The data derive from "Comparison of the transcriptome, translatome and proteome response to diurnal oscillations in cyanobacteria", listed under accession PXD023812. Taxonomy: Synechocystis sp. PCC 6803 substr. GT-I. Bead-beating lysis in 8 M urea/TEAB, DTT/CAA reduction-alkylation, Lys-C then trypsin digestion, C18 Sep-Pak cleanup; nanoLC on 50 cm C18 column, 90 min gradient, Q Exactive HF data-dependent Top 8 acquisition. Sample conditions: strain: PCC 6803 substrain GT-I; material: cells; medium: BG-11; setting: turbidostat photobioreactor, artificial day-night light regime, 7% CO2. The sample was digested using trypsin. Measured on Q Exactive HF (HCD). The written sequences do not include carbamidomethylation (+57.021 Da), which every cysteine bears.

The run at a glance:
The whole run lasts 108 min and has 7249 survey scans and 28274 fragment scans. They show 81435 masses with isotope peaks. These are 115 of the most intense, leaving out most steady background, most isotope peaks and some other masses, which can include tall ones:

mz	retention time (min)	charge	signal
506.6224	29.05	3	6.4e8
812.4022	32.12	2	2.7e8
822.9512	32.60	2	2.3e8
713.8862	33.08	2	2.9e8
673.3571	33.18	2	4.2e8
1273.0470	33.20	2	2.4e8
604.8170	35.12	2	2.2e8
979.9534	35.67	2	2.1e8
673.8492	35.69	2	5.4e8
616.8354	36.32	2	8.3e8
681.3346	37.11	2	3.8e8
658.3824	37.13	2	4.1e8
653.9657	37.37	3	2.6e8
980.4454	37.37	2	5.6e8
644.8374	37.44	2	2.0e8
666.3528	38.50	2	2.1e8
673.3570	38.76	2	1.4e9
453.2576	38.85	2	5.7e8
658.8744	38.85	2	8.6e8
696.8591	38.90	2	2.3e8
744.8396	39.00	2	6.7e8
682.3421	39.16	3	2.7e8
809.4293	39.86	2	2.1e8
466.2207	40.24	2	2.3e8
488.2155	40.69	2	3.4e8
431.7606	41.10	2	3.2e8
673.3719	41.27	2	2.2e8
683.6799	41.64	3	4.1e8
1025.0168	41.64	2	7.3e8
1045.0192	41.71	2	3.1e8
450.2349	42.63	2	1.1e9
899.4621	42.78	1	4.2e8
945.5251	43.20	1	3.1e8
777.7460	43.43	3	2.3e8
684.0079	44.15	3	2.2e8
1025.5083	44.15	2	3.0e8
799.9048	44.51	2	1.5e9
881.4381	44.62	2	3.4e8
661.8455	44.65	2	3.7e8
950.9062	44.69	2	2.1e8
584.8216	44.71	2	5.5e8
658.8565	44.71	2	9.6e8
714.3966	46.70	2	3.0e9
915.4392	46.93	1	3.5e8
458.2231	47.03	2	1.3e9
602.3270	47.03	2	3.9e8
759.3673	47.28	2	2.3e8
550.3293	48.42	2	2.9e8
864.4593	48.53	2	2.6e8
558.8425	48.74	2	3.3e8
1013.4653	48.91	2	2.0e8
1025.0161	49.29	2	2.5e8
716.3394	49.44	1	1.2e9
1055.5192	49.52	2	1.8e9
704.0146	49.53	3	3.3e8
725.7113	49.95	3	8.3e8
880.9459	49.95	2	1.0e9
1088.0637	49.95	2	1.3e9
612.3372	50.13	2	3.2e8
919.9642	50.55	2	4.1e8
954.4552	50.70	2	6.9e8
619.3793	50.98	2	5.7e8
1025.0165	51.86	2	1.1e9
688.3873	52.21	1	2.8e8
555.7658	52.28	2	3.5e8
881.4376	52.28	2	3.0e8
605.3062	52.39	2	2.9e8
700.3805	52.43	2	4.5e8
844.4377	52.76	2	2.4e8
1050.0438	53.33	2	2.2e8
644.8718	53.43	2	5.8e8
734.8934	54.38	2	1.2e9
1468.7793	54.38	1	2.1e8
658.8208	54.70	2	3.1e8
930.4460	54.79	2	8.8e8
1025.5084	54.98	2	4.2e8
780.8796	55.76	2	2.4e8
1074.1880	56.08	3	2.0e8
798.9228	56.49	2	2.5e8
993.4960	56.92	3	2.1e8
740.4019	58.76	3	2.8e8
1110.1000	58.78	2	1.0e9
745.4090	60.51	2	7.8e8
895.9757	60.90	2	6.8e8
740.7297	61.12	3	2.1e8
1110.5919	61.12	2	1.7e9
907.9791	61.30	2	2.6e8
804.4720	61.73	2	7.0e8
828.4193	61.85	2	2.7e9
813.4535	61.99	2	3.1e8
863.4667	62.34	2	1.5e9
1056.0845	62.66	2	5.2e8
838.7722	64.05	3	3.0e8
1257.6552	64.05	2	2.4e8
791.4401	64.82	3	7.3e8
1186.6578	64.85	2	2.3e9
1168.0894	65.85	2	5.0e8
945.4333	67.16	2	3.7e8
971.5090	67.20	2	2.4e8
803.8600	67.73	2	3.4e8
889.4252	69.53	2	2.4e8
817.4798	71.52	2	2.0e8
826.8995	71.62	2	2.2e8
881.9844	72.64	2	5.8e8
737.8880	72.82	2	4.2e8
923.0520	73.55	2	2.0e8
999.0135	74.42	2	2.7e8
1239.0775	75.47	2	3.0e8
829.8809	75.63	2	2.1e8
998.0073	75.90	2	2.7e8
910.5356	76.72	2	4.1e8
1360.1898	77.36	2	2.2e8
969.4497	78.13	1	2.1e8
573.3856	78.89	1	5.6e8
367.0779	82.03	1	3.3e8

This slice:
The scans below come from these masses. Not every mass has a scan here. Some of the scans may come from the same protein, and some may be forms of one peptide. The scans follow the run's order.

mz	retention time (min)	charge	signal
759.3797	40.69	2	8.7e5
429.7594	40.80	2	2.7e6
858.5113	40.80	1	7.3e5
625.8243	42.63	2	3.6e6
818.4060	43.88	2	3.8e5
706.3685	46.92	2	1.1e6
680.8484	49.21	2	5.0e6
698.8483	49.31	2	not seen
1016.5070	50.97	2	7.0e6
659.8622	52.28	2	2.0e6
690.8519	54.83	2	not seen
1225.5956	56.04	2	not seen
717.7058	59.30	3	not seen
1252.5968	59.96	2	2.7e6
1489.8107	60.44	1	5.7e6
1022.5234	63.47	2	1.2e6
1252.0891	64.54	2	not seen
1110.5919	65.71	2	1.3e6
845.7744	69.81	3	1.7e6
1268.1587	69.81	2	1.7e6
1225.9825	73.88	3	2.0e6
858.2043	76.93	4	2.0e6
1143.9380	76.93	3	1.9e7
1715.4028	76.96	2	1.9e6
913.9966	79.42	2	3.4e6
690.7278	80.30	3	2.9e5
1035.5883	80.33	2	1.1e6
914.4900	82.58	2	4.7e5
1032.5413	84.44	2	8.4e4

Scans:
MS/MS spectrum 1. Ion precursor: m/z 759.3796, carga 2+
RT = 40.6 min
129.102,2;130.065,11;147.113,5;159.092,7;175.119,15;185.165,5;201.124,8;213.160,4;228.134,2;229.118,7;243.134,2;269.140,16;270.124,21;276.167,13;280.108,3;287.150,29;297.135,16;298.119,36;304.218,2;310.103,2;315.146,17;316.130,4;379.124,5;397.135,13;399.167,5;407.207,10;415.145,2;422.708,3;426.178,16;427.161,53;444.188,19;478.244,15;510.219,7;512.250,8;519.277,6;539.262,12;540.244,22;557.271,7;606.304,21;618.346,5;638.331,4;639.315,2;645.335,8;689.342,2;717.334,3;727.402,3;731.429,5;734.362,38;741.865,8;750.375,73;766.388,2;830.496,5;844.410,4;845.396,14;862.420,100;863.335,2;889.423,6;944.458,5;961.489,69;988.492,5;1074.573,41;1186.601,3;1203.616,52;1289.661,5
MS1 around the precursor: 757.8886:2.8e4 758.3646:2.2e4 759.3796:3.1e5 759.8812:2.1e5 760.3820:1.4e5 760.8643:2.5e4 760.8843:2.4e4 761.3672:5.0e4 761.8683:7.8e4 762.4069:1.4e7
Peak assignments:
* 175.119 = y1 +R
* 276.167 = y2 +T
* 407.207 = y3 +M
* 478.244 = y4 +A
* 606.304 = y5 +Q
* 734.362 = y6 +Q
* 862.420 = y7 +Q
* 961.489 = y8 +V
* 1074.573 = y9 +L
* 1203.616 = y10 +E
* 315.146 = b2 +QW
* 444.188 = b3 +E
* 557.271 = b4 +L
* 717.334 = y6-NH3
* 844.410 = y7-H2O
* 845.396 = y7-NH3
* 422.708 = y7-H2O^2
* 944.458 = y8-NH3
* 297.135 = b2-H2O
* 298.119 = b2-NH3
* 426.178 = b3-H2O
* 427.161 = b3-NH3
* 539.262 = b4-H2O
* 540.244 = b4-NH3
* 638.331 = b5-H2O
* 639.315 = b5-NH3
* 766.388 = b6-H2O
* 287.150 = a2
* 750.375 = prec-H2O^2
* 185.165 = int(LV-CO)
* 213.160 = int(LV)
* 228.134 = int(VQ)
* 243.134 = int(EL)
* 316.130 = int(WE)
* 159.092 = imm(W)
Proposed sequence: QWELVQQQAMTR [99%]

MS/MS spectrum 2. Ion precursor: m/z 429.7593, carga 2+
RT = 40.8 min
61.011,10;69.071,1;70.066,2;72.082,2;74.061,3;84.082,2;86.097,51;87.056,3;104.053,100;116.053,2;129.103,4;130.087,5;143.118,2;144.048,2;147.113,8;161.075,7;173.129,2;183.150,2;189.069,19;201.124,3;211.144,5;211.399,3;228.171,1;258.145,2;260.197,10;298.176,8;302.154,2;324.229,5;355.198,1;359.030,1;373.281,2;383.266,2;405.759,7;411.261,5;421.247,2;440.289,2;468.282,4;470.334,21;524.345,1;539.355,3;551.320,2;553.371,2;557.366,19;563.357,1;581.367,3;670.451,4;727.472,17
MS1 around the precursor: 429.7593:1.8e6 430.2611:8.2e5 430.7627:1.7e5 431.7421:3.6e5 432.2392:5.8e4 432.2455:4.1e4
Peak assignments:
* 147.113 = y1 +K
* 260.197 = y2 +I
* 373.281 = y3 +L
* 470.334 = y4 +P
* 557.366 = y5 +S
* 670.451 = y6 +I
* 727.472 = y7 +G
* 189.069 = b2 +MG
* 302.154 = b3 +I
* 129.103 = y1-H2O
* 130.087 = y1-NH3
* 539.355 = y5-H2O
* 161.075 = a2
* 421.247 = prec-NH3^2
* 173.129 = int(IS-CO)
* 183.150 = int(PL-CO)
* 201.124 = int(IS)
* 211.144 = int(PL)
* 258.145 = int(GIS)
* 298.176 = int(ISP)
* 324.229 = int(PLI)
* 355.198 = int(GISP)
* 411.261 = int(ISPL)
* 70.066 = imm(P)
* 84.082 = imm(K-NH3)
* 86.097 = imm(L/I)
* 104.053 = imm(M)
Proposed sequence: MGISPLIK [99%]

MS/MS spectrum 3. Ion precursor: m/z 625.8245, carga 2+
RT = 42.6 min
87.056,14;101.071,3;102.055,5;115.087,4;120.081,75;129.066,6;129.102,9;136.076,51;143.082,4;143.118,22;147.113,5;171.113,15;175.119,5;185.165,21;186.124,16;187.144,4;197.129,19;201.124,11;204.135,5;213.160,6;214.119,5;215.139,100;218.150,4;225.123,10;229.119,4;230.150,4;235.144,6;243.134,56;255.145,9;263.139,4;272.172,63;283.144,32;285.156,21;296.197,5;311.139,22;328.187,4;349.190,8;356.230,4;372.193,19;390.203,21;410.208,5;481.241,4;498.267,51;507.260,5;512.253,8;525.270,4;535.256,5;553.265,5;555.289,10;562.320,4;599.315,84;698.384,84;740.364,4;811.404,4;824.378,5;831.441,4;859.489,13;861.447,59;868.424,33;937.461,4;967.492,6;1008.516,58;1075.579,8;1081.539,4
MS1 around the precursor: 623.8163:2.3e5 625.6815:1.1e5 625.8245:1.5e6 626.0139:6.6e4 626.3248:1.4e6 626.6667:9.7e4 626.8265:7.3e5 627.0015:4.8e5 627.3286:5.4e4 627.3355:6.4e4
Peak assignments:
* 175.119 = y1 +R
* 272.172 = y2 +P
* 498.267 = y4 +PE
* 599.315 = y5 +T
* 698.384 = y6 +V
* 861.447 = y7 +Y
* 1008.516 = y8 +F
* 243.134 = b2 +EI
* 390.203 = b3 +F
* 553.265 = b4 +Y
* 255.145 = y2-NH3
* 481.241 = y4-NH3
* 225.123 = b2-H2O
* 372.193 = b3-H2O
* 535.256 = b4-H2O
* 102.055 = a1
* 215.139 = a2
* 525.270 = a4
* 201.124 = int(VT)
* 235.144 = int(YV-CO)
* 263.139 = int(YV)
* 283.144 = int(FY-CO)
* 311.139 = int(FY)
* 410.208 = int(FYV)
* 120.081 = imm(F)
* 136.076 = imm(Y)
Proposed sequence: EIFYVTPEPR [99%]

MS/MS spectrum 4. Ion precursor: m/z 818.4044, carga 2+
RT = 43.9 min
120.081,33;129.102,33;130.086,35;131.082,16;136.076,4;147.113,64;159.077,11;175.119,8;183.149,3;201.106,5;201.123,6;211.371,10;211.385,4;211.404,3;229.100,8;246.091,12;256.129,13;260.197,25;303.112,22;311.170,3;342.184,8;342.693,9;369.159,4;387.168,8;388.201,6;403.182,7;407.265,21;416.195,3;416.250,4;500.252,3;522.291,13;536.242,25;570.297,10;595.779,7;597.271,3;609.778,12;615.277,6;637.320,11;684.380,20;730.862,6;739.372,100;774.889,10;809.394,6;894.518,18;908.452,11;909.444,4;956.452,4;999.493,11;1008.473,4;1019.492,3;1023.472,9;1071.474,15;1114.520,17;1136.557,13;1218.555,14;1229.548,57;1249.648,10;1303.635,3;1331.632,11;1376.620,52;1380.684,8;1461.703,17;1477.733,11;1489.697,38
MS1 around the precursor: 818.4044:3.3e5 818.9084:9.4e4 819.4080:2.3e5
Peak assignments:
* 147.113 = y1 +K
* 260.197 = y2 +I
* 407.265 = y3 +F
* 522.291 = y4 +D
* 637.320 = y5 +D
* 908.452 = y7 +RD
* 1023.472 = y8 +D
* 1136.557 = y9 +L
* 1249.648 = y10 +L
* 1380.684 = y11 +M
* 1477.733 = y12 +P
* 739.372 = y12^2
* 774.889 = y13^2 +A
* 159.077 = b2 +SA
* 256.129 = b3 +P
* 387.168 = b4 +M
* 500.252 = b5 +L
* 999.493 = b9
* 1114.520 = b10 +D
* 1229.548 = b11 +D
* 615.277 = b11^2
* 1376.620 = b12 +F
* 1489.697 = b13 +I
* 129.102 = y1-H2O
* 130.086 = y1-NH3
* 730.862 = y12-NH3^2
* 369.159 = b4-H2O
* 131.082 = a2
* 1461.703 = a13
* 809.394 = prec-H2O^2
* 201.106 = int(PM-CO)
* 229.100 = int(PM)
* 342.184 = int(PML)
* 570.297 = int(PMLLD)
* 120.081 = imm(F)
Proposed sequence: SAPMLLDRDDDFIK [99%]

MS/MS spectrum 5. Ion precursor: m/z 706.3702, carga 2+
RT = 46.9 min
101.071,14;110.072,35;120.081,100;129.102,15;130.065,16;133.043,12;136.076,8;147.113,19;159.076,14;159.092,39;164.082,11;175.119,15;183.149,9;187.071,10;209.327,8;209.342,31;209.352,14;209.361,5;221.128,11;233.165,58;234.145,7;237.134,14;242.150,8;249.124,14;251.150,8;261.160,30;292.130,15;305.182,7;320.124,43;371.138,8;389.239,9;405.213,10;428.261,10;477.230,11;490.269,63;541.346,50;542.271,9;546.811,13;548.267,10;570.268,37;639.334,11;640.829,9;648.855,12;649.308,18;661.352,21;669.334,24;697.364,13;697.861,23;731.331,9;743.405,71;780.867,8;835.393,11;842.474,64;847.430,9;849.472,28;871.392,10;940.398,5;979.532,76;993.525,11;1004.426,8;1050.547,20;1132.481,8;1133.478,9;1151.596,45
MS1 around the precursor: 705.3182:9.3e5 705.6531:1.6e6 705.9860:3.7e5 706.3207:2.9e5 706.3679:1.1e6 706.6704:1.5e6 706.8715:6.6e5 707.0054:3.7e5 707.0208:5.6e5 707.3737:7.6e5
Peak assignments:
* 175.119 = y1 +R
* 428.261 = y4 +GPV
* 541.346 = y5 +L
* 743.405 = y7 +SD
* 842.474 = y8 +V
* 979.532 = y9 +H
* 490.269 = y9^2
* 546.811 = y10^2 +I
* 648.855 = y12^2 +GF
* 320.124 = b3 +N(+0.98)GF
* 570.268 = b5 +IH
* 669.334 = b6 +V
* 871.392 = b8 +SD
* 292.130 = a3
* 542.271 = a5
* 697.364 = prec-H2O^2
* 697.861 = prec-NH3^2
* 233.165 = int(FI-CO)
* 237.134 = int(HV)
* 251.150 = int(IH)
* 261.160 = int(FI)
* 110.072 = imm(H)
* 120.081 = imm(F)
Proposed sequence: N(+0.98)GFIHVSDLGPVR [99%]

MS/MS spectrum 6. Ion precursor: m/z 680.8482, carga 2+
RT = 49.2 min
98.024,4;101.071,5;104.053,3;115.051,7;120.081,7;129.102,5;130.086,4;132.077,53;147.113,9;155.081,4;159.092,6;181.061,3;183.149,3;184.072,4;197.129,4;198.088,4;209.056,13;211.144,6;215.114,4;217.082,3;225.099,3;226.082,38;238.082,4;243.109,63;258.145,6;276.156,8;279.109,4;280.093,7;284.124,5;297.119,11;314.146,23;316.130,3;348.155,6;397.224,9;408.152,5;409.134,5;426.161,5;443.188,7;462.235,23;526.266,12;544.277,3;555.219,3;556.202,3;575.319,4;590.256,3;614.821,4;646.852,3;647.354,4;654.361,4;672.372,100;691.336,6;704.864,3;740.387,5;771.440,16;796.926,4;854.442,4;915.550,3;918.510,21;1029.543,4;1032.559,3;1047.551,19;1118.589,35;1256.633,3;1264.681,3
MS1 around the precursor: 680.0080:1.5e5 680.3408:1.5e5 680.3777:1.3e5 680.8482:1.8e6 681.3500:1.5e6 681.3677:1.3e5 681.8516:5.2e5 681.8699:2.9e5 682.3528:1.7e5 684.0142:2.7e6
Peak assignments:
* 147.113 = y1 +K
* 276.156 = y2 +E
* 462.235 = y3 +W
* 575.319 = y4 +L
* 672.372 = y5 +P
* 771.440 = y6 +V
* 918.510 = y7 +F
* 1047.551 = y8 +E
* 1118.589 = y9 +A
* 243.109 = b2 +NQ
* 314.146 = b3 +A
* 443.188 = b4 +E
* 590.256 = b5 +F
* 129.102 = y1-H2O
* 130.086 = y1-NH3
* 258.145 = y2-H2O
* 654.361 = y5-H2O
* 1029.543 = y8-H2O
* 614.821 = y10-H2O^2
* 225.099 = b2-H2O
* 226.082 = b2-NH3
* 297.119 = b3-NH3
* 426.161 = b4-NH3
* 215.114 = a2
* 183.149 = int(PL-CO)
* 197.129 = int(VP)
* 211.144 = int(PL)
* 316.130 = int(WE)
* 348.155 = int(AEF)
* 397.224 = int(PLW)
* 526.266 = int(PLWE)
* 101.071 = imm(Q)
* 120.081 = imm(F)
* 159.092 = imm(W)
Proposed sequence: NQAEFVPLWEK [99%]

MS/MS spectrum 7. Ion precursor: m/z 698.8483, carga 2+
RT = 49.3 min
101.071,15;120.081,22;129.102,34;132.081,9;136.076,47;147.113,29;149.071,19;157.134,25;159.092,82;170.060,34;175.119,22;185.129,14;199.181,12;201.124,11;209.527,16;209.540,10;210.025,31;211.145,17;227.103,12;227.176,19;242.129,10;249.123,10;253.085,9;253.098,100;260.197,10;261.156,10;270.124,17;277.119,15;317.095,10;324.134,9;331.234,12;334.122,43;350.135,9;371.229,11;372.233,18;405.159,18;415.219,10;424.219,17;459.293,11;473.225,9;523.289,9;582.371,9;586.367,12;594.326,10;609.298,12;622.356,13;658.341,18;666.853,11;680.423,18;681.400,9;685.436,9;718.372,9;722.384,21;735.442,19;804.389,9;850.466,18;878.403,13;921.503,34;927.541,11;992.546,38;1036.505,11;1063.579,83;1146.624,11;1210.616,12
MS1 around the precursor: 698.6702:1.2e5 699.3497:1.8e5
Peak assignments:
* 147.113 = y1 +K
* 260.197 = y2 +L
* 331.234 = y3 +A
* 459.293 = y4 +Q
* 622.356 = y5 +Y
* 735.442 = y6 +L
* 850.466 = y7 +D
* 921.503 = y8 +A
* 992.546 = y9 +A
* 1063.579 = y10 +A
* 1210.616 = y11 +M(+15.99)
* 334.122 = b2 +WM(+15.99)
* 405.159 = b3 +A
* 129.102 = y1-H2O
* 523.289 = y10-H2O^2
* 270.124 = b2-CH4SO
* 666.853 = prec-CH4SO^2
* 101.071 = imm(Q)
* 136.076 = imm(Y)
* 159.092 = imm(W)
Proposed sequence: WM(+15.99)AAADLYQALK [99%]

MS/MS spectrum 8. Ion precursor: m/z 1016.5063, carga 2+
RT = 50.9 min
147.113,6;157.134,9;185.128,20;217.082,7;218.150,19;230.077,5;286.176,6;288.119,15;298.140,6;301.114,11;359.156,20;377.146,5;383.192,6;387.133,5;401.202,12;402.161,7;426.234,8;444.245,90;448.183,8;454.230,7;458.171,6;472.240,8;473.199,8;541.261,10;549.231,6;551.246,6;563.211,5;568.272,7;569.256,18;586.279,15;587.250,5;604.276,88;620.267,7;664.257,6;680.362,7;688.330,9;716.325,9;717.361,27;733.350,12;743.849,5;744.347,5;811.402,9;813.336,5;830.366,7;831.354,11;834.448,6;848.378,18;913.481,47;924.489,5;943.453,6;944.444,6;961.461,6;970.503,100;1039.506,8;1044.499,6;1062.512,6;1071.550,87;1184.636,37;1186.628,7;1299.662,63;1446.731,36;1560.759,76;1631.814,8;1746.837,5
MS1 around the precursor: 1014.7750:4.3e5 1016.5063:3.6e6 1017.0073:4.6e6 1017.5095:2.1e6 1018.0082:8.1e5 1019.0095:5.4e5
Peak assignments:
* 147.113 = y1 +K
* 218.150 = y2 +A
* 444.245 = y4 +PE
* 604.276 = y5 +C
* 717.361 = y6 +I
* 913.481 = y8 +PV
* 970.503 = y9 +G
* 1071.550 = y10 +T
* 1184.636 = y11 +L
* 1299.662 = y12 +D
* 1446.731 = y13 +F
* 1631.814 = y15 +AN
* 1746.837 = y16 +D
* 185.128 = b2 +IA
* 286.176 = b3 +T
* 401.202 = b4 +D
* 472.240 = b5 +A
* 586.279 = b6 +N
* 733.350 = b7 +F
* 848.378 = b8 +D
* 961.461 = b9 +L
* 1062.512 = b10 +T
* 426.234 = y4-H2O
* 587.250 = y5-NH3
* 383.192 = b4-H2O
* 454.230 = b5-H2O
* 568.272 = b6-H2O
* 569.256 = b6-NH3
* 716.325 = b7-NH3
* 830.366 = b8-H2O
* 831.354 = b8-NH3
* 943.453 = b9-H2O
* 944.444 = b9-NH3
* 1044.499 = b10-H2O
* 157.134 = a2
* 217.082 = int(TD)
* 288.119 = int(ATD)
* 298.140 = int(PEA)
* 301.114 = int(DAN)
* 359.156 = int(ATDA)
* 377.146 = int(NFD)
* 387.133 = int(CPE)
* 402.161 = int(TDAN)
* 448.183 = int(DANF)
* 458.171 = int(CPEA)
Proposed sequence: IATDANFDLTGPVICPEAK [99%]

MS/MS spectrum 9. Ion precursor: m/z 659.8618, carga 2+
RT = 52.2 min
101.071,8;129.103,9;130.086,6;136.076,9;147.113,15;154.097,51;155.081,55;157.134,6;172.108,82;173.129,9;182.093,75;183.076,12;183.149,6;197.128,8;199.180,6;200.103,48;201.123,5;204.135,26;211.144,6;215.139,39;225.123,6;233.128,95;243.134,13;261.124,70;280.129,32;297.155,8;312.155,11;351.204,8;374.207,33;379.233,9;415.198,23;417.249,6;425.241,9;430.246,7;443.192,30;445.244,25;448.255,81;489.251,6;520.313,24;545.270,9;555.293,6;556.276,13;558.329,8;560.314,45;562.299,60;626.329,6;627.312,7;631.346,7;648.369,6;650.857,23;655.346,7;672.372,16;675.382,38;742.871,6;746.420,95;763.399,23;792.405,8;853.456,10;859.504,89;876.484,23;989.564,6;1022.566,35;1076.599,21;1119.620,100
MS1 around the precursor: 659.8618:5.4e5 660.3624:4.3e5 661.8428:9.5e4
Peak assignments:
* 147.113 = y1 +K
* 204.135 = y2 +G
* 351.204 = y3 +F
* 448.255 = y4 +P
* 562.299 = y5 +N
* 675.382 = y6 +I
* 746.420 = y7 +A
* 859.504 = y8 +L
* 1022.566 = y9 +Y
* 1119.620 = y10 +P
* 560.314 = y10^2
* 200.103 = b2 +QA
* 297.155 = b3 +P
* 129.103 = y1-H2O
* 130.086 = y1-NH3
* 430.246 = y4-H2O
* 545.270 = y5-NH3
* 182.093 = b2-H2O
* 183.076 = b2-NH3
* 280.129 = b3-NH3
* 443.192 = b4-NH3
* 555.293 = b5-H2O
* 556.276 = b5-NH3
* 626.329 = b6-H2O
* 627.312 = b6-NH3
* 853.456 = b8-H2O
* 101.071 = a1
* 172.108 = a2
* 650.857 = prec-H2O^2
* 233.128 = int(PY-CO)
* 261.124 = int(PY)
* 374.207 = int(PYL)
* 445.244 = int(APYL)
* 558.329 = int(PYLAI)
* 672.372 = int(PYLAIN)
* 136.076 = imm(Y)
Proposed sequence: QAPYLAINPFGK [99%]
Apparently also in the isolation window: ELSLLDQPYIK, 2+, precursor 659.87. Ions: b2 243.134, y4 520.313, y5 648.369, y6 763.399, y7 876.484, y8 989.564, y9 1076.599

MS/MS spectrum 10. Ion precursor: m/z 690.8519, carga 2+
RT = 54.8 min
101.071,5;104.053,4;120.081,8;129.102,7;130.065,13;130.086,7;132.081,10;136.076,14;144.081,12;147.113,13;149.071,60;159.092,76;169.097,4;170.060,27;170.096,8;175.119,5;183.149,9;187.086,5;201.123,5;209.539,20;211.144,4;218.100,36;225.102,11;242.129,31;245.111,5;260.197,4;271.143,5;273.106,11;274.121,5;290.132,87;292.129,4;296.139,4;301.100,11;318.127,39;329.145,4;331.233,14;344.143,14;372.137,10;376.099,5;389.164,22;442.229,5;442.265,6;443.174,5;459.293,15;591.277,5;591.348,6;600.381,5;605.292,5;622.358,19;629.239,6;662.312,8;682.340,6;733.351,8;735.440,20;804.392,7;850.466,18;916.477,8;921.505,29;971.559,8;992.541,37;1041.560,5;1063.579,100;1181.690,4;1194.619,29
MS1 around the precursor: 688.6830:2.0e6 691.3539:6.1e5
Against scan 7, this peptide measures about 15.99 Da lighter. Shared peaks include that scan's y3, y4, y5, y6, y7, y8, y9 and y10. Shifted by that mass: scan 7's b2 to 318.127, b3 to 389.164, y11 to 1194.619.
Peak assignments:
* 147.113 = y1 +K
* 260.197 = y2 +L
* 331.233 = y3 +A
* 459.293 = y4 +Q
* 622.358 = y5 +Y
* 735.440 = y6 +L
* 850.466 = y7 +D
* 921.505 = y8 +A
* 992.541 = y9 +A
* 1063.579 = y10 +A
* 1194.619 = y11 +M
* 318.127 = b2 +WM
* 389.164 = b3 +A
* 129.102 = y1-H2O
* 130.086 = y1-NH3
* 442.265 = y4-NH3
* 290.132 = a2
* 682.340 = prec-NH3^2
* 274.121 = int(MAA)
* 292.129 = int(YQ)
* 329.145 = int(AAAD)
* 101.071 = imm(Q)
* 104.053 = imm(M)
* 136.076 = imm(Y)
* 159.092 = imm(W)
Proposed sequence: WMAAADLYQALK [99%]

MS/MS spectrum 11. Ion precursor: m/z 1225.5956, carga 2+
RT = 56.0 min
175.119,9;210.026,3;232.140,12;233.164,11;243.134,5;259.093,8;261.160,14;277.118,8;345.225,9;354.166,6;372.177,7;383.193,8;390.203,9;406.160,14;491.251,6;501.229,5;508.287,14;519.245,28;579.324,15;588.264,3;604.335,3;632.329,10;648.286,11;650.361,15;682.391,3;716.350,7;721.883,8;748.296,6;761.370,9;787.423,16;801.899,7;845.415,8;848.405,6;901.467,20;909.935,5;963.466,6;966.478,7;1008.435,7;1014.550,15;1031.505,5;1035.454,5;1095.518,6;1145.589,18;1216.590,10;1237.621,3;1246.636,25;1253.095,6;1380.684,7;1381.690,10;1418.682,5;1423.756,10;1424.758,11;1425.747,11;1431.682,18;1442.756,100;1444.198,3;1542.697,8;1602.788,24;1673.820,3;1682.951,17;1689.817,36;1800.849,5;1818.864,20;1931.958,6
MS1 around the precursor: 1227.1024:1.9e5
Peak assignments:
* 175.119 = y1 +R
* 232.140 = y2 +G
* 345.225 = y3 +L
* 508.287 = y4 +Y
* 579.324 = y5 +A
* 650.361 = y6 +A
* 787.423 = y7 +H
* 901.467 = y8 +N
* 1014.550 = y9 +L
* 1145.589 = y10 +M
* 1246.636 = y11 +T
* 1442.756 = y13 +PV
* 721.883 = y13^2
* 1602.788 = y14 +C
* 801.899 = y14^2
* 1689.817 = y15 +S
* 845.415 = y15^2
* 1818.864 = y16 +E
* 909.935 = y16^2
* 1931.958 = y17 +L
* 966.478 = y17^2
* 1095.518 = y19^2 +EE
* 261.160 = b2 +IF
* 390.203 = b3 +E
* 519.245 = b4 +E
* 632.329 = b5 +L
* 761.370 = b6 +E
* 848.405 = b7 +S
* 1008.435 = b8 +C
* 1424.758 = y13-H2O
* 233.164 = a2
* 491.251 = a4
* 604.335 = a5
* 1216.590 = prec-H2O^2
* 243.134 = int(EL)
* 259.093 = int(EE)
* 277.118 = int(FE)
* 354.166 = int(EEL-H2O)
* 372.177 = int(EEL)
* 406.160 = int(FEE)
Proposed sequence: IFEELESCPVTMLNHAAYLGR [99%]

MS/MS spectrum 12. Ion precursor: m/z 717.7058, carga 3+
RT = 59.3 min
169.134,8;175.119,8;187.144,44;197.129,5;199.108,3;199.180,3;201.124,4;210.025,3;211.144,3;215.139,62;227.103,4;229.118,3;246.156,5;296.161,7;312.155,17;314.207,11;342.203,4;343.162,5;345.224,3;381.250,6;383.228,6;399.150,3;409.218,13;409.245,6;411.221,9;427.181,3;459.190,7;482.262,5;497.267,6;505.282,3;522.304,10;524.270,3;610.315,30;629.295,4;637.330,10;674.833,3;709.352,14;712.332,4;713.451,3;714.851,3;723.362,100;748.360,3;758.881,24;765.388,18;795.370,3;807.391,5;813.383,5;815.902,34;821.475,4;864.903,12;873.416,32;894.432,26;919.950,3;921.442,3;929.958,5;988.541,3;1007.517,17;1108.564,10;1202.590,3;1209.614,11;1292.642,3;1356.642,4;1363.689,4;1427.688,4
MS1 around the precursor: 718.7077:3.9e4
Peak assignments:
* 175.119 = y1 +R
* 246.156 = y2 +A
* 409.218 = y3 +Y
* 522.304 = y4 +I
* 637.330 = y5 +D
* 765.388 = y6 +Q
* 894.432 = y7 +E
* 1007.517 = y8 +L
* 1108.564 = y9 +T
* 1209.614 = y10 +T
* 1356.642 = y11 +M(+15.99)
* 1427.688 = y12 +A
* 215.139 = b2 +TL
* 314.207 = b3 +V
* 505.282 = y4-NH3
* 748.360 = y6-NH3
* 1292.642 = y11-CH4SO
* 1363.689 = y12-CH4SO
* 197.129 = b2-H2O
* 187.144 = a2
* 312.155 = int(PVD)
* 411.221 = int(VPVD)
* 482.262 = int(PVDVA)
* 629.295 = int(PVDVAM(+15.99))
Proposed sequence: TLVPVDVAM(+15.99)TTLEQDIYAR [99%]

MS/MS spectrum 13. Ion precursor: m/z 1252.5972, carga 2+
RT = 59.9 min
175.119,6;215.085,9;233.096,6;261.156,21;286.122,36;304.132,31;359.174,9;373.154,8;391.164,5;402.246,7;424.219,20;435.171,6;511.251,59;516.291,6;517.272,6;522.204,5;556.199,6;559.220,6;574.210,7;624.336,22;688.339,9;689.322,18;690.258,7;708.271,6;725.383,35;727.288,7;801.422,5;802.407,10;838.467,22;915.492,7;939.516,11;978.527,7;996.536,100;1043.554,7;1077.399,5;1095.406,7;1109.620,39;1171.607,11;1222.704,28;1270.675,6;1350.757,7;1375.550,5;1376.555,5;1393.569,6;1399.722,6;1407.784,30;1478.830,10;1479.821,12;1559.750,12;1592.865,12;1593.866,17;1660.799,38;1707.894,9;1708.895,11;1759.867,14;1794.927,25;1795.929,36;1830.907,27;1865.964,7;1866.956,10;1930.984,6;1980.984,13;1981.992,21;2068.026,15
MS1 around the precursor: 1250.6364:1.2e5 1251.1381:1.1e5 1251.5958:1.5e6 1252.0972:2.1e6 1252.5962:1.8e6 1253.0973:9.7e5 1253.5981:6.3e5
Peak assignments:
* 261.156 = y2 +NK
* 424.219 = y3 +Y
* 511.251 = y4 +S
* 624.336 = y5 +L
* 725.383 = y6 +T
* 838.467 = y7 +L
* 939.516 = y8 +T
* 996.536 = y9 +G
* 1109.620 = y10 +I
* 1222.704 = y11 +L
* 1350.757 = y12 +Q
* 1407.784 = y13 +G
* 1478.830 = y14 +A
* 1592.865 = y15 +N
* 1707.894 = y16 +D
* 1794.927 = y17 +S
* 1865.964 = y18 +A
* 1980.984 = y19 +N(+0.98)
* 2068.026 = y20 +S
* 233.096 = b2 +MT
* 304.132 = b3 +A
* 435.171 = b4 +M
* 522.204 = b5 +S
* 708.271 = b7 +N(+0.98)A
* 1095.406 = b11
* 1393.569 = b14 +GQL
* 978.527 = y9-H2O
* 215.085 = b2-H2O
* 286.122 = b3-H2O
* 690.258 = b7-H2O
* 1077.399 = b11-H2O
* 1375.550 = b14-H2O
* 1376.555 = b14-NH3
* 391.164 = int(TAMS)
* 1479.821 = y14 iso1
* 1593.866 = y15 iso1
* 1708.895 = y16 iso1
* 1795.929 = y17 iso1
* 1866.956 = y18 iso1
* 1981.992 = y19 iso1
Proposed sequence: MTAMSN(+0.98)ASDNAGQLIGTLTLSYNK selected as M+2 [90%]

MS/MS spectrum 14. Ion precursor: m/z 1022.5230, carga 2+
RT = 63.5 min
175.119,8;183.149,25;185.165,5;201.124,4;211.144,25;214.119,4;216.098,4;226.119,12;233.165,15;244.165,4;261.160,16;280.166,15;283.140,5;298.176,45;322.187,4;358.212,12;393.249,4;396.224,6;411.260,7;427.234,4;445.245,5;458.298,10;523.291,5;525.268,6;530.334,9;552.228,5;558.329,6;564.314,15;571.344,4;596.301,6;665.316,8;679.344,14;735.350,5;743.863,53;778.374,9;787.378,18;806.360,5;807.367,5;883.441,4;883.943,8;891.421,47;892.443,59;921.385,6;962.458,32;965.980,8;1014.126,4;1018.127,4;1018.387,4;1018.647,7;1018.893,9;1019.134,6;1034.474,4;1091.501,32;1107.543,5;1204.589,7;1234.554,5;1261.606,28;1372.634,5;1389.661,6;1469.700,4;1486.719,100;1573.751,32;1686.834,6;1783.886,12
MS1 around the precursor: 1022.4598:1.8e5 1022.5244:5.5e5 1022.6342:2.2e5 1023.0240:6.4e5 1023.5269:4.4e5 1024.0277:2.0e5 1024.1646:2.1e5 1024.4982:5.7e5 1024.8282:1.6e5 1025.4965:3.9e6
Peak assignments:
* 175.119 = y1 +R
* 322.187 = y2 +F
* 564.314 = y4 +EI
* 679.344 = y5 +D
* 891.421 = y7 +PD
* 962.458 = y8 +A
* 1091.501 = y9 +E
* 1204.589 = y10 +L
* 1261.606 = y11 +G
* 1389.661 = y12 +Q
* 1486.719 = y13 +P
* 743.863 = y13^2
* 1573.751 = y14 +S
* 787.378 = y14^2
* 1686.834 = y15 +L
* 1783.886 = y16 +P
* 892.443 = y16^2
* 965.980 = y17^2 +F
* 261.160 = b2 +LF
* 358.212 = b3 +P
* 558.329 = b5 +LS
* 1372.634 = y12-NH3
* 1469.700 = y13-NH3
* 735.350 = y13-NH3^2
* 778.374 = y14-H2O^2
* 883.441 = y16-H2O^2
* 233.165 = a2
* 530.334 = a5
* 183.149 = int(PL-CO)
* 201.124 = int(LS)
* 211.144 = int(PL)
* 226.119 = int(PQ)
* 280.166 = int(PLS-H2O)
* 283.140 = int(PQG)
* 298.176 = int(PLS)
* 396.224 = int(PQGL)
* 445.245 = int(FPLS)
* 523.291 = int(PLSPQ)
* 525.268 = int(PQGLE)
* 596.301 = int(PQGLEA)
* 883.943 = y16-H2O^2 iso1
Proposed sequence: LFPLSPQGLEAPDDEIFR [99%]

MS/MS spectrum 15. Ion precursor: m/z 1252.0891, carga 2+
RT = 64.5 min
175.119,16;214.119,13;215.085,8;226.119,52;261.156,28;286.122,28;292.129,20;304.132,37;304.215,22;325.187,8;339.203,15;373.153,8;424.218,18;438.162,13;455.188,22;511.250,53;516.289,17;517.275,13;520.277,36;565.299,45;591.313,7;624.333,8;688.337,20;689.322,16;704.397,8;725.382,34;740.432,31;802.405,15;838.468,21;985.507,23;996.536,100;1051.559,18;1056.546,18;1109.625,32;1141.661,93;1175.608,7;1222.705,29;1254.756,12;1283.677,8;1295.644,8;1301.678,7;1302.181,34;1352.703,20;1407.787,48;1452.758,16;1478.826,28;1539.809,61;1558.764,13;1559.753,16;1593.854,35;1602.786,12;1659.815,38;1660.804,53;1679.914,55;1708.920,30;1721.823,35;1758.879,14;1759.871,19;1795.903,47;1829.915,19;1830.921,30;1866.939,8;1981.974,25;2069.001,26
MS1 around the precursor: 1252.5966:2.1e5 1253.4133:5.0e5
Peak assignments:
* 261.156 = y2 +NK
* 424.218 = y3 +Y
* 511.250 = y4 +S
* 624.333 = y5 +L
* 725.382 = y6 +T
* 838.468 = y7 +L
* 996.536 = y9 +GT
* 1109.625 = y10 +I
* 1222.705 = y11 +L
* 1407.787 = y13 +GQ
* 704.397 = y13^2
* 1478.826 = y14 +A
* 1593.854 = y15 +N(+0.98)
* 1795.903 = y17 +SD
* 1866.939 = y18 +A
* 1981.974 = y19 +N(+0.98)
* 2069.001 = y20 +S
* 304.132 = b3 +MTA
* 215.085 = b2-H2O
* 286.122 = b3-H2O
Proposed sequence: MTAMSN(+0.98)ASDN(+0.98)AGQLIGTLTLSYNK [98%]

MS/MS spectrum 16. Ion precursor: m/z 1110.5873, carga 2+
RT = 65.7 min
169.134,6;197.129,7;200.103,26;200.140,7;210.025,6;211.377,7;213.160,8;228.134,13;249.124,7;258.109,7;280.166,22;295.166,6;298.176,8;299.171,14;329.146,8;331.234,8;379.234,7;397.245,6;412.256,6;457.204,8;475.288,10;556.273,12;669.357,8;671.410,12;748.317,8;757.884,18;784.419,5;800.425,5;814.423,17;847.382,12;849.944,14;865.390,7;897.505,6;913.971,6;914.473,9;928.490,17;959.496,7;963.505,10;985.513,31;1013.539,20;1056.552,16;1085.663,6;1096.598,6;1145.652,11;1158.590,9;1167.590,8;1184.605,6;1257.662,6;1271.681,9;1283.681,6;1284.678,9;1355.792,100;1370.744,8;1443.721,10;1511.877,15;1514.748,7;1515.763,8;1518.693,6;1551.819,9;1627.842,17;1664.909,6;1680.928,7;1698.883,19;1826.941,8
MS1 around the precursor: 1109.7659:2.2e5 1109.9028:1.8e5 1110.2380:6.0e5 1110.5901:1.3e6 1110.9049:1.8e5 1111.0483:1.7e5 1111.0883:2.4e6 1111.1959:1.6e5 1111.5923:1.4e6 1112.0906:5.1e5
Peak assignments:
* 295.166 = y2 +LY
* 1551.819 = y14
* 1664.909 = y15 +L
* 200.103 = b2 +AQ
* 329.146 = b3 +E
* 457.204 = b4 +Q
* 556.273 = b5 +V
* 669.357 = b6 +L
* 1013.539 = b9 +STR
* 1257.662 = b11 +PF
* 1443.721 = b13 +AD
* 1514.748 = b14 +A
* 757.884 = b14^2
* 1627.842 = b15 +L
* 814.423 = b15^2
* 1698.883 = b16 +A
* 849.944 = b16^2
* 1826.941 = b17 +Q
* 913.971 = b17^2
* 258.109 = int(ADA)
* 299.171 = int(AQV)
* 412.256 = int(LAQV)
* 914.473 = b17^2 iso1
* 1515.763 = b14 iso1
Proposed sequence: AQEQVLSTRPFADALAQVLY [99%]

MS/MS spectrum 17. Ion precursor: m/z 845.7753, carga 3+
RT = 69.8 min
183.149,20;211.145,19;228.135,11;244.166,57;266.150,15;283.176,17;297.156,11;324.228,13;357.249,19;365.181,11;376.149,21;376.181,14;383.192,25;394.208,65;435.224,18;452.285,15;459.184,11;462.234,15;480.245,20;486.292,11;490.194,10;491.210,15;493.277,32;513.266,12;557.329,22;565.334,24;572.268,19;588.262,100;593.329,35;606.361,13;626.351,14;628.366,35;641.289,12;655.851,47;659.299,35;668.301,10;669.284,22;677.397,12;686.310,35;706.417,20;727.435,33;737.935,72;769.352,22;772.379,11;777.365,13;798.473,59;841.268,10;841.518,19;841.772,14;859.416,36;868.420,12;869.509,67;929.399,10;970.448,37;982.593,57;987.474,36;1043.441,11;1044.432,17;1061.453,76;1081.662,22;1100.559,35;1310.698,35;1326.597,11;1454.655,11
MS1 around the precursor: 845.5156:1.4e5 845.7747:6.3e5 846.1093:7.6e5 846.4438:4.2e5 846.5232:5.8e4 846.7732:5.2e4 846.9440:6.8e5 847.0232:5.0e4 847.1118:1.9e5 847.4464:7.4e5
Peak assignments:
* 244.166 = y2 +PK
* 357.249 = y3 +L
* 486.292 = y4 +E
* 557.329 = y5 +A
* 628.366 = y6 +A
* 727.435 = y7 +V
* 798.473 = y8 +A
* 869.509 = y9 +A
* 982.593 = y10 +L
* 1081.662 = y11 +V
* 737.935 = y15^2
* 228.135 = b2 +LN
* 572.268 = b5 +TNE
* 686.310 = b6 +N
* 1061.453 = b9 +PYD
* 1326.597 = b12 +PPA
* 1454.655 = b13 +Q
* 668.301 = b6-H2O
* 669.284 = b6-NH3
* 929.399 = b8-NH3
* 1043.441 = b9-H2O
* 1044.432 = b9-NH3
* 183.149 = int(LP-CO)
* 211.145 = int(LP)
* 266.150 = int(PPA)
* 297.156 = int(PAQ)
* 376.149 = int(PYD)
* 394.208 = int(PPAQ)
* 459.184 = int(NTNE)
* 490.194 = int(NPYD)
* 493.277 = int(PPAQV)
* 606.361 = int(PPAQVL)
* 641.289 = int(PYDPPA)
Proposed sequence: LNTNENPYDPPAQVLAAVAAELPK [99%]

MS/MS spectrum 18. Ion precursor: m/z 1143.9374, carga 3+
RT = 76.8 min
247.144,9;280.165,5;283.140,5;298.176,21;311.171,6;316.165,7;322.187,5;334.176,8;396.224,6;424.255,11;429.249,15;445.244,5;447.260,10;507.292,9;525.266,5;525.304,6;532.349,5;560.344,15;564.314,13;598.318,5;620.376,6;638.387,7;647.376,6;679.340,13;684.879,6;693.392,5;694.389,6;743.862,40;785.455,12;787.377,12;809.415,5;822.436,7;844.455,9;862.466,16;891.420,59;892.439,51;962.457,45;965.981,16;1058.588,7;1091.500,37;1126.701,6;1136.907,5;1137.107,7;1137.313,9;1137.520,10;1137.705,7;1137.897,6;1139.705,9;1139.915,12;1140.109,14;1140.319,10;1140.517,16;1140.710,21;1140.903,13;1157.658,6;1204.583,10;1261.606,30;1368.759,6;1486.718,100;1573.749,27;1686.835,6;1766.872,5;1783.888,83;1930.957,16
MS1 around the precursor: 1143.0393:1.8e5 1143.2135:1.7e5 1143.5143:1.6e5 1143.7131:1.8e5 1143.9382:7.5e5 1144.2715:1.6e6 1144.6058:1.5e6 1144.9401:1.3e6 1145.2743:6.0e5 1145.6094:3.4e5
Compared with scan 14, this peptide measures about 1385.76 Da heavier. Shared peaks include scan 14's y13, y13^2, y14, y14^2, y15, y16, y16^2 and y17^2.
Peak assignments:
* 322.187 = y2 +FR
* 564.314 = y4 +EI
* 679.340 = y5 +D
* 891.420 = y7 +PD
* 962.457 = y8 +A
* 1091.500 = y9 +E
* 1204.583 = y10 +L
* 1261.606 = y11 +G
* 1486.718 = y13 +PQ
* 743.862 = y13^2
* 1573.749 = y14 +S
* 787.377 = y14^2
* 1686.835 = y15 +L
* 1783.888 = y16 +P
* 892.439 = y16^2
* 1930.957 = y17 +F
* 965.981 = y17^2
* 247.144 = b2 +FV
* 334.176 = b3 +S
* 447.260 = b4 +L
* 560.344 = b5 +I
* 647.376 = b6 +S
* 862.466 = b8 +SQ
* 1058.588 = b10 +PV
* 1157.658 = b11 +V
* 1766.872 = y16-NH3
* 316.165 = b3-H2O
* 429.249 = b4-H2O
* 844.455 = b8-H2O
* 1368.759 = b13-H2O
* 532.349 = a5
* 280.165 = int(PLS-H2O)
* 283.140 = int(PQG)
* 298.176 = int(PLS)
* 396.224 = int(PQGL)
* 424.255 = int(QPVV)
* 445.244 = int(FPLS)
* 525.266 = int(PQGLE)
* 525.304 = int(PVVQT)
* 638.387 = int(PVVQTL)
Proposed sequence: FVSLISSQPVVQTLFPLSPQGLEAPDDEIFR [99%]

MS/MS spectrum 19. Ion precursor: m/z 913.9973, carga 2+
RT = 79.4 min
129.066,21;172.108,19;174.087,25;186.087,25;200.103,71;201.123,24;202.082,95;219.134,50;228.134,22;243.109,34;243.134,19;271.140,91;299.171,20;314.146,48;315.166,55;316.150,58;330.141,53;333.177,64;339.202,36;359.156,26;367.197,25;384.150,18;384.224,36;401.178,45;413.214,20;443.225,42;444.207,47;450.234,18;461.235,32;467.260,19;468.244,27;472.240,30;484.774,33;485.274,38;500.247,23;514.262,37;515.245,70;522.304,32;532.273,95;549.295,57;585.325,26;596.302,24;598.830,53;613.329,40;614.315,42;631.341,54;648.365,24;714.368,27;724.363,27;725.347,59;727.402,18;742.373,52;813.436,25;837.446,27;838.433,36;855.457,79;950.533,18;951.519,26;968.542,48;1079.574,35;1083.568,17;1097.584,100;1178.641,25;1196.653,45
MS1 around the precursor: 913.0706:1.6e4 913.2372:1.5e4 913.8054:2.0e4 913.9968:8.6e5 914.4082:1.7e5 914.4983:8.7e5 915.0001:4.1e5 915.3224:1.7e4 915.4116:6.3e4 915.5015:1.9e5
Peak assignments:
* 219.134 = y2 +SL
* 333.177 = y3 +N
* 461.235 = y5 +GA
* 532.273 = y6 +A
* 631.341 = y7 +V
* 200.103 = b2 +QA
* 271.140 = b3 +A
* 384.224 = b4 +I
* 485.274 = b5 +T
* 613.329 = b6 +Q
* 742.373 = b7 +E
* 855.457 = b8 +L
* 968.542 = b9 +L
* 1097.584 = b10 +E
* 1196.653 = b11 +V
* 201.123 = y2-H2O
* 315.166 = y3-H2O
* 316.150 = y3-NH3
* 443.225 = y5-H2O
* 444.207 = y5-NH3
* 514.262 = y6-H2O
* 515.245 = y6-NH3
* 614.315 = y7-NH3
* 367.197 = b4-NH3
* 467.260 = b5-H2O
* 468.244 = b5-NH3
* 596.302 = b6-NH3
* 724.363 = b7-H2O
* 725.347 = b7-NH3
* 837.446 = b8-H2O
* 838.433 = b8-NH3
* 950.533 = b9-H2O
* 951.519 = b9-NH3
* 1079.574 = b10-H2O
* 1178.641 = b11-H2O
* 172.108 = a2
* 129.066 = int(AG)
* 174.087 = int(NS-CO)
* 186.087 = int(AN)
* 202.082 = int(NS)
* 228.134 = int(VAG)
* 243.109 = int(GAN)
* 243.134 = int(EL)
* 299.171 = int(VAGA)
* 314.146 = int(AGAN)
* 330.141 = int(GANS)
* 359.156 = int(TQE)
* 472.240 = int(ITQE)
Proposed sequence: QAAITQELLEVVAGANSL [99%]

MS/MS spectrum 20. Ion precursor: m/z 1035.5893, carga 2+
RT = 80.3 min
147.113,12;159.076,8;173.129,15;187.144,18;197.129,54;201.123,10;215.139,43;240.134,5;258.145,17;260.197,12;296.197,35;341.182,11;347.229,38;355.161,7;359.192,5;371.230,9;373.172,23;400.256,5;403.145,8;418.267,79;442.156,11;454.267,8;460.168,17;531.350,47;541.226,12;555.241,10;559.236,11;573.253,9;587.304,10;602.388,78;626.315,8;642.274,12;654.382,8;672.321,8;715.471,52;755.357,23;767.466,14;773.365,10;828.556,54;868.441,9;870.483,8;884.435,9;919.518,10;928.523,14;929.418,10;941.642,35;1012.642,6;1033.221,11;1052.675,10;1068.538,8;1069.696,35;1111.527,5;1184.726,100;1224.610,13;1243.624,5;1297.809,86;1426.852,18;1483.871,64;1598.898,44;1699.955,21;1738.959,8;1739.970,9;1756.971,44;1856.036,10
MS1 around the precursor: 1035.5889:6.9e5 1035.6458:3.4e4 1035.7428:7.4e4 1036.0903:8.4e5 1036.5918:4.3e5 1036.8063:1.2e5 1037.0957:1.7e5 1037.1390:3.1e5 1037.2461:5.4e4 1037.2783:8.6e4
Peak assignments:
* 147.113 = y1 +K
* 260.197 = y2 +L
* 347.229 = y3 +S
* 418.267 = y4 +A
* 531.350 = y5 +I
* 602.388 = y6 +A
* 715.471 = y7 +L
* 828.556 = y8 +L
* 941.642 = y9 +L
* 1069.696 = y10 +Q
* 1184.726 = y11 +D
* 1297.809 = y12 +I
* 1426.852 = y13 +E
* 1483.871 = y14 +G
* 1598.898 = y15 +D
* 1699.955 = y16 +T
* 1756.971 = y17 +G
* 1856.036 = y18 +V
* 928.523 = y18^2
* 215.139 = b2 +IT
* 371.230 = b4 +VG
* 587.304 = b6 +TD
* 773.365 = b8 +GE
* 400.256 = y4-H2O
* 1052.675 = y10-NH3
* 1738.959 = y17-H2O
* 870.483 = y17-NH3^2
* 919.518 = y18-H2O^2
* 197.129 = b2-H2O
* 296.197 = b3-H2O
* 454.267 = b5-H2O
* 626.315 = b7-H2O
* 755.357 = b8-H2O
* 868.441 = b9-H2O
* 1111.527 = b11-H2O
* 1224.610 = b12-H2O
* 187.144 = a2
* 159.076 = int(GT)
* 173.129 = int(TV-CO)
* 201.123 = int(TV)
* 240.134 = int(TVG-H2O)
* 258.145 = int(TVG)
* 359.192 = int(TVGT)
* 373.172 = int(VGTD)
* 403.145 = int(TDGE)
* 1739.970 = y17-H2O iso1
Proposed sequence: ITVGTDGEIDQLLLAIASLK [99%]

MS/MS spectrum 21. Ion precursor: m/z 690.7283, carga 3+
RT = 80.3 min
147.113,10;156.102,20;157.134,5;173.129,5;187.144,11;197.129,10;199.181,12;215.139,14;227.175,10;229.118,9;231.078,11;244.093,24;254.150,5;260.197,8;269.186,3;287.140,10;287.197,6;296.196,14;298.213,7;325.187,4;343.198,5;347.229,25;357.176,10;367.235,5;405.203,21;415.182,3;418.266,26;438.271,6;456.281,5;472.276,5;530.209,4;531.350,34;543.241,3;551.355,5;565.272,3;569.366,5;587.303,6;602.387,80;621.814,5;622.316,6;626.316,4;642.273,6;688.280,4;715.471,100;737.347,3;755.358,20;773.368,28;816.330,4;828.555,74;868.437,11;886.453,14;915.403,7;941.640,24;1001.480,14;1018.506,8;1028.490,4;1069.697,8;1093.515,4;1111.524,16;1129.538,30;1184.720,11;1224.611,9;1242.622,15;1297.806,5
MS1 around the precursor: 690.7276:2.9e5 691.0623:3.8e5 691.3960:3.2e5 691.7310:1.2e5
The same neutral mass as scan 20, in a different charge state and at about the same time. Recurring here: that scan's y5, y6, y7, y8, y9, y10, y11 and y12.
Peak assignments:
* 147.113 = y1 +K
* 260.197 = y2 +L
* 347.229 = y3 +S
* 418.266 = y4 +A
* 531.350 = y5 +I
* 602.387 = y6 +A
* 715.471 = y7 +L
* 828.555 = y8 +L
* 941.640 = y9 +L
* 1069.697 = y10 +Q
* 1184.720 = y11 +D
* 1297.806 = y12 +I
* 215.139 = b2 +IT
* 472.276 = b5 +VGT
* 587.303 = b6 +D
* 773.368 = b8 +GE
* 886.453 = b9 +I
* 1001.480 = b10 +D
* 1129.538 = b11 +Q
* 1242.622 = b12 +L
* 197.129 = b2-H2O
* 296.196 = b3-H2O
* 626.316 = b7-H2O
* 755.358 = b8-H2O
* 868.437 = b9-H2O
* 1111.524 = b11-H2O
* 1224.611 = b12-H2O
* 187.144 = a2
* 199.181 = int(LL-CO)
* 227.175 = int(LL)
* 229.118 = int(ID)
* 244.093 = int(DQ)
* 298.213 = int(LLA)
* 343.198 = int(AIAS)
* 357.176 = int(IDQ)
* 415.182 = int(DGEI)
Proposed sequence: ITVGTDGEIDQLLLAIASLK [99%]

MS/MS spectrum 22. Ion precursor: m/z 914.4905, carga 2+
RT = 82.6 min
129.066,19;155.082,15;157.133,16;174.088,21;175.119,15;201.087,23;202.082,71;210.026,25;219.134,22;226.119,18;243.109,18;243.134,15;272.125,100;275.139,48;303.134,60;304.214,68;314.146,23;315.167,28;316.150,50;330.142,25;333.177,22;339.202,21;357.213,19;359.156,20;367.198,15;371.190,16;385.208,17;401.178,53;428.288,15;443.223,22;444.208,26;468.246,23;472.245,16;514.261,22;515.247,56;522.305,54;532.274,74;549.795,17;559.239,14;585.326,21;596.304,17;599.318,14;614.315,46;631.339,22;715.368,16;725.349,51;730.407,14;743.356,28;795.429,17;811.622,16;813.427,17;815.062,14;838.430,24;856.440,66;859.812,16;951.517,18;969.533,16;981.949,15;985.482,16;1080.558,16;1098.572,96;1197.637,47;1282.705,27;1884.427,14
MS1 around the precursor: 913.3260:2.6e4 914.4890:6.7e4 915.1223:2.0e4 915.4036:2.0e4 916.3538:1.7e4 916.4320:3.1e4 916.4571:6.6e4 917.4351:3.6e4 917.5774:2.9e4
Compared with scan 19, the neutral mass is about 0.99 Da heavier. The peaks in common include scan 19's y2, y3, y6 and y7. Moved by the same mass: that scan's b2 to 201.087, b3 to 272.125, b4 to 385.208, b6 to 614.315, b7 to 743.356.
Peak assignments:
* 219.134 = y2 +SL
* 333.177 = y3 +N
* 532.274 = y6 +AGA
* 631.339 = y7 +V
* 730.407 = y8 +V
* 201.087 = b2 +Q(+0.98)A
* 272.125 = b3 +A
* 385.208 = b4 +I
* 614.315 = b6 +TQ
* 743.356 = b7 +E
* 856.440 = b8 +L
* 969.533 = b9 +L
* 1098.572 = b10 +E
* 1197.637 = b11 +V
* 315.167 = y3-H2O
* 316.150 = y3-NH3
* 443.223 = y5-H2O
* 444.208 = y5-NH3
* 514.261 = y6-H2O
* 515.247 = y6-NH3
* 367.198 = b4-H2O
* 468.246 = b5-H2O
* 596.304 = b6-H2O
* 725.349 = b7-H2O
* 838.430 = b8-H2O
* 951.517 = b9-H2O
* 1080.558 = b10-H2O
* 357.213 = a4
* 715.368 = a7
* 129.066 = int(AG)
* 174.088 = int(NS-CO)
* 202.082 = int(NS)
* 243.109 = int(GAN)
* 243.134 = int(EL)
* 314.146 = int(AGAN)
* 330.142 = int(GANS)
* 359.156 = int(TQE)
* 371.190 = int(QEL)
Proposed sequence: Q(+0.98)AAITQELLEVVAGANSL [98%]

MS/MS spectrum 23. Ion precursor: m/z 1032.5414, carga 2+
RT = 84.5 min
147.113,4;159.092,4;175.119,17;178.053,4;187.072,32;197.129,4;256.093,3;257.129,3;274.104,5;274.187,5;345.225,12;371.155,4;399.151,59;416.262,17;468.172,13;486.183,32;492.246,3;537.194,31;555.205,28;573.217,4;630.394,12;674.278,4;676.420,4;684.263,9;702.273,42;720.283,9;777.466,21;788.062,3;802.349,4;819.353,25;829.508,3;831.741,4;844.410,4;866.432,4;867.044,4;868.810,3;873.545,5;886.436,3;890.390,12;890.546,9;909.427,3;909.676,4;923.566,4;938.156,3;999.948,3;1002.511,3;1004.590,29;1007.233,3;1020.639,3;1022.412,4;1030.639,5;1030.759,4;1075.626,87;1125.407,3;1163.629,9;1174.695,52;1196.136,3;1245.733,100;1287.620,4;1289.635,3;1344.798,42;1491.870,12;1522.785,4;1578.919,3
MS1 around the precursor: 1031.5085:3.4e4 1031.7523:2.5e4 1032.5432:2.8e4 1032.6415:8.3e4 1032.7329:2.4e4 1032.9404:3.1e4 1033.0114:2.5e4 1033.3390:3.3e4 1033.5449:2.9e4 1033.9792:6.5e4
Peak assignments:
* 175.119 = y1 +R
* 274.187 = y2 +V
* 345.225 = y3 +A
* 416.262 = y4 +A
* 630.394 = y6 +TL
* 777.466 = y7 +F
* 890.546 = y8 +I
* 1004.590 = y9 +N
* 1075.626 = y10 +A
* 1174.695 = y11 +V
* 1245.733 = y12 +A
* 1344.798 = y13 +V
* 1491.870 = y14 +F
* 399.151 = b4
* 486.183 = b5 +S
* 573.217 = b6 +S
* 720.283 = b7 +F
* 819.353 = b8 +V
* 890.390 = b9 +A
* 1287.620 = b13
* 468.172 = b5-H2O
* 555.205 = b6-H2O
* 702.273 = b7-H2O
* 371.155 = a4
* 187.072 = int(GE)
* 256.093 = int(GES-H2O)
* 274.104 = int(GES)
Proposed sequence: (-17.03)-QTGESSFVAVANIFTLAAVR [99%]

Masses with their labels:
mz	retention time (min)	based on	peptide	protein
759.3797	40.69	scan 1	QWELVQQQAMTR	rne
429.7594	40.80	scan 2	MGISPLIK	rne
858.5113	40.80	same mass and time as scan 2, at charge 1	MGISPLIK	rne
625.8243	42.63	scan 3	EIFYVTPEPR	Slr0106 protein (Q55877)
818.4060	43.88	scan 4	SAPMLLDRDDDFIK	rne
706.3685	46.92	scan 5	N(+0.98)GFIHVSDLGPVR	rne
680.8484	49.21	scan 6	NQAEFVPLWEK	hisC
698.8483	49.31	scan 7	WM(+15.99)AAADLYQALK	hisC
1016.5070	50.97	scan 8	IATDANFDLTGPVICPEAK	hisC
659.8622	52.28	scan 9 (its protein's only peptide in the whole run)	QAPYLAINPFGK	gst (rests on one peptide)
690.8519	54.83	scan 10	WMAAADLYQALK	hisC
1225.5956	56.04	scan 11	IFEELESCPVTMLNHAAYLGR	Slr0651 protein (P74560)
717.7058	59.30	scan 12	TLVPVDVAM(+15.99)TTLEQDIYAR	rne
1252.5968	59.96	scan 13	MTAMSN(+0.98)ASDNAGQLIGTLTLSYNK selected as M+2	atpG
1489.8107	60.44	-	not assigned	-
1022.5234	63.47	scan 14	LFPLSPQGLEAPDDEIFR	atpG
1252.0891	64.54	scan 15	MTAMSN(+0.98)ASDN(+0.98)AGQLIGTLTLSYNK	atpG
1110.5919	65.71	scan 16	AQEQVLSTRPFADALAQVLY	atpG
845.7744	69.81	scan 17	LNTNENPYDPPAQVLAAVAAELPK	hisC
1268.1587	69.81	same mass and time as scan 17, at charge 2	LNTNENPYDPPAQVLAAVAAELPK	hisC
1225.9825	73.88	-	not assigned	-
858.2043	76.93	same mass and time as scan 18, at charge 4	FVSLISSQPVVQTLFPLSPQGLEAPDDEIFR	atpG
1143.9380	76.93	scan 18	FVSLISSQPVVQTLFPLSPQGLEAPDDEIFR	atpG
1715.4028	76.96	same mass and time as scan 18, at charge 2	FVSLISSQPVVQTLFPLSPQGLEAPDDEIFR	atpG
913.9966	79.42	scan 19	QAAITQELLEVVAGANSL	atpG
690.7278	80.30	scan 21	ITVGTDGEIDQLLLAIASLK	hisC
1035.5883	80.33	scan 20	ITVGTDGEIDQLLLAIASLK	hisC
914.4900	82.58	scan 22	Q(+0.98)AAITQELLEVVAGANSL	atpG
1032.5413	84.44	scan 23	(-17.03)-QTGESSFVAVANIFTLAAVR	Slr0106 protein (Q55877)

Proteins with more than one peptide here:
- Scans 1, 2, 4, 5 and 12: 5 peptides of Ribonuclease E (rne, P72656). These scans cover residues 62-74, 181-206 and 531-557 of its 674 residues.
- Scans 3 and 23: 2 peptides of Slr0106 protein (slr0106, Q55877). These scans cover residues 51-70 and 173-182 of its 234 residues.
- Scans 6, 7, 8, 10, 17, 20 and 21: 5 peptides of Histidinol-phosphate aminotransferase (hisC, P73807). These scans cover residues 28-51, 126-144, 252-262, 295-306 and 326-345 of its 349 residues.
- Scans 13, 14, 15, 16, 18, 19 and 22: 5 peptides of ATP synthase gamma chain (atpG, P17253). These scans cover residues 35-54, 177-207, 271-294 and 297-314 of its 314 residues.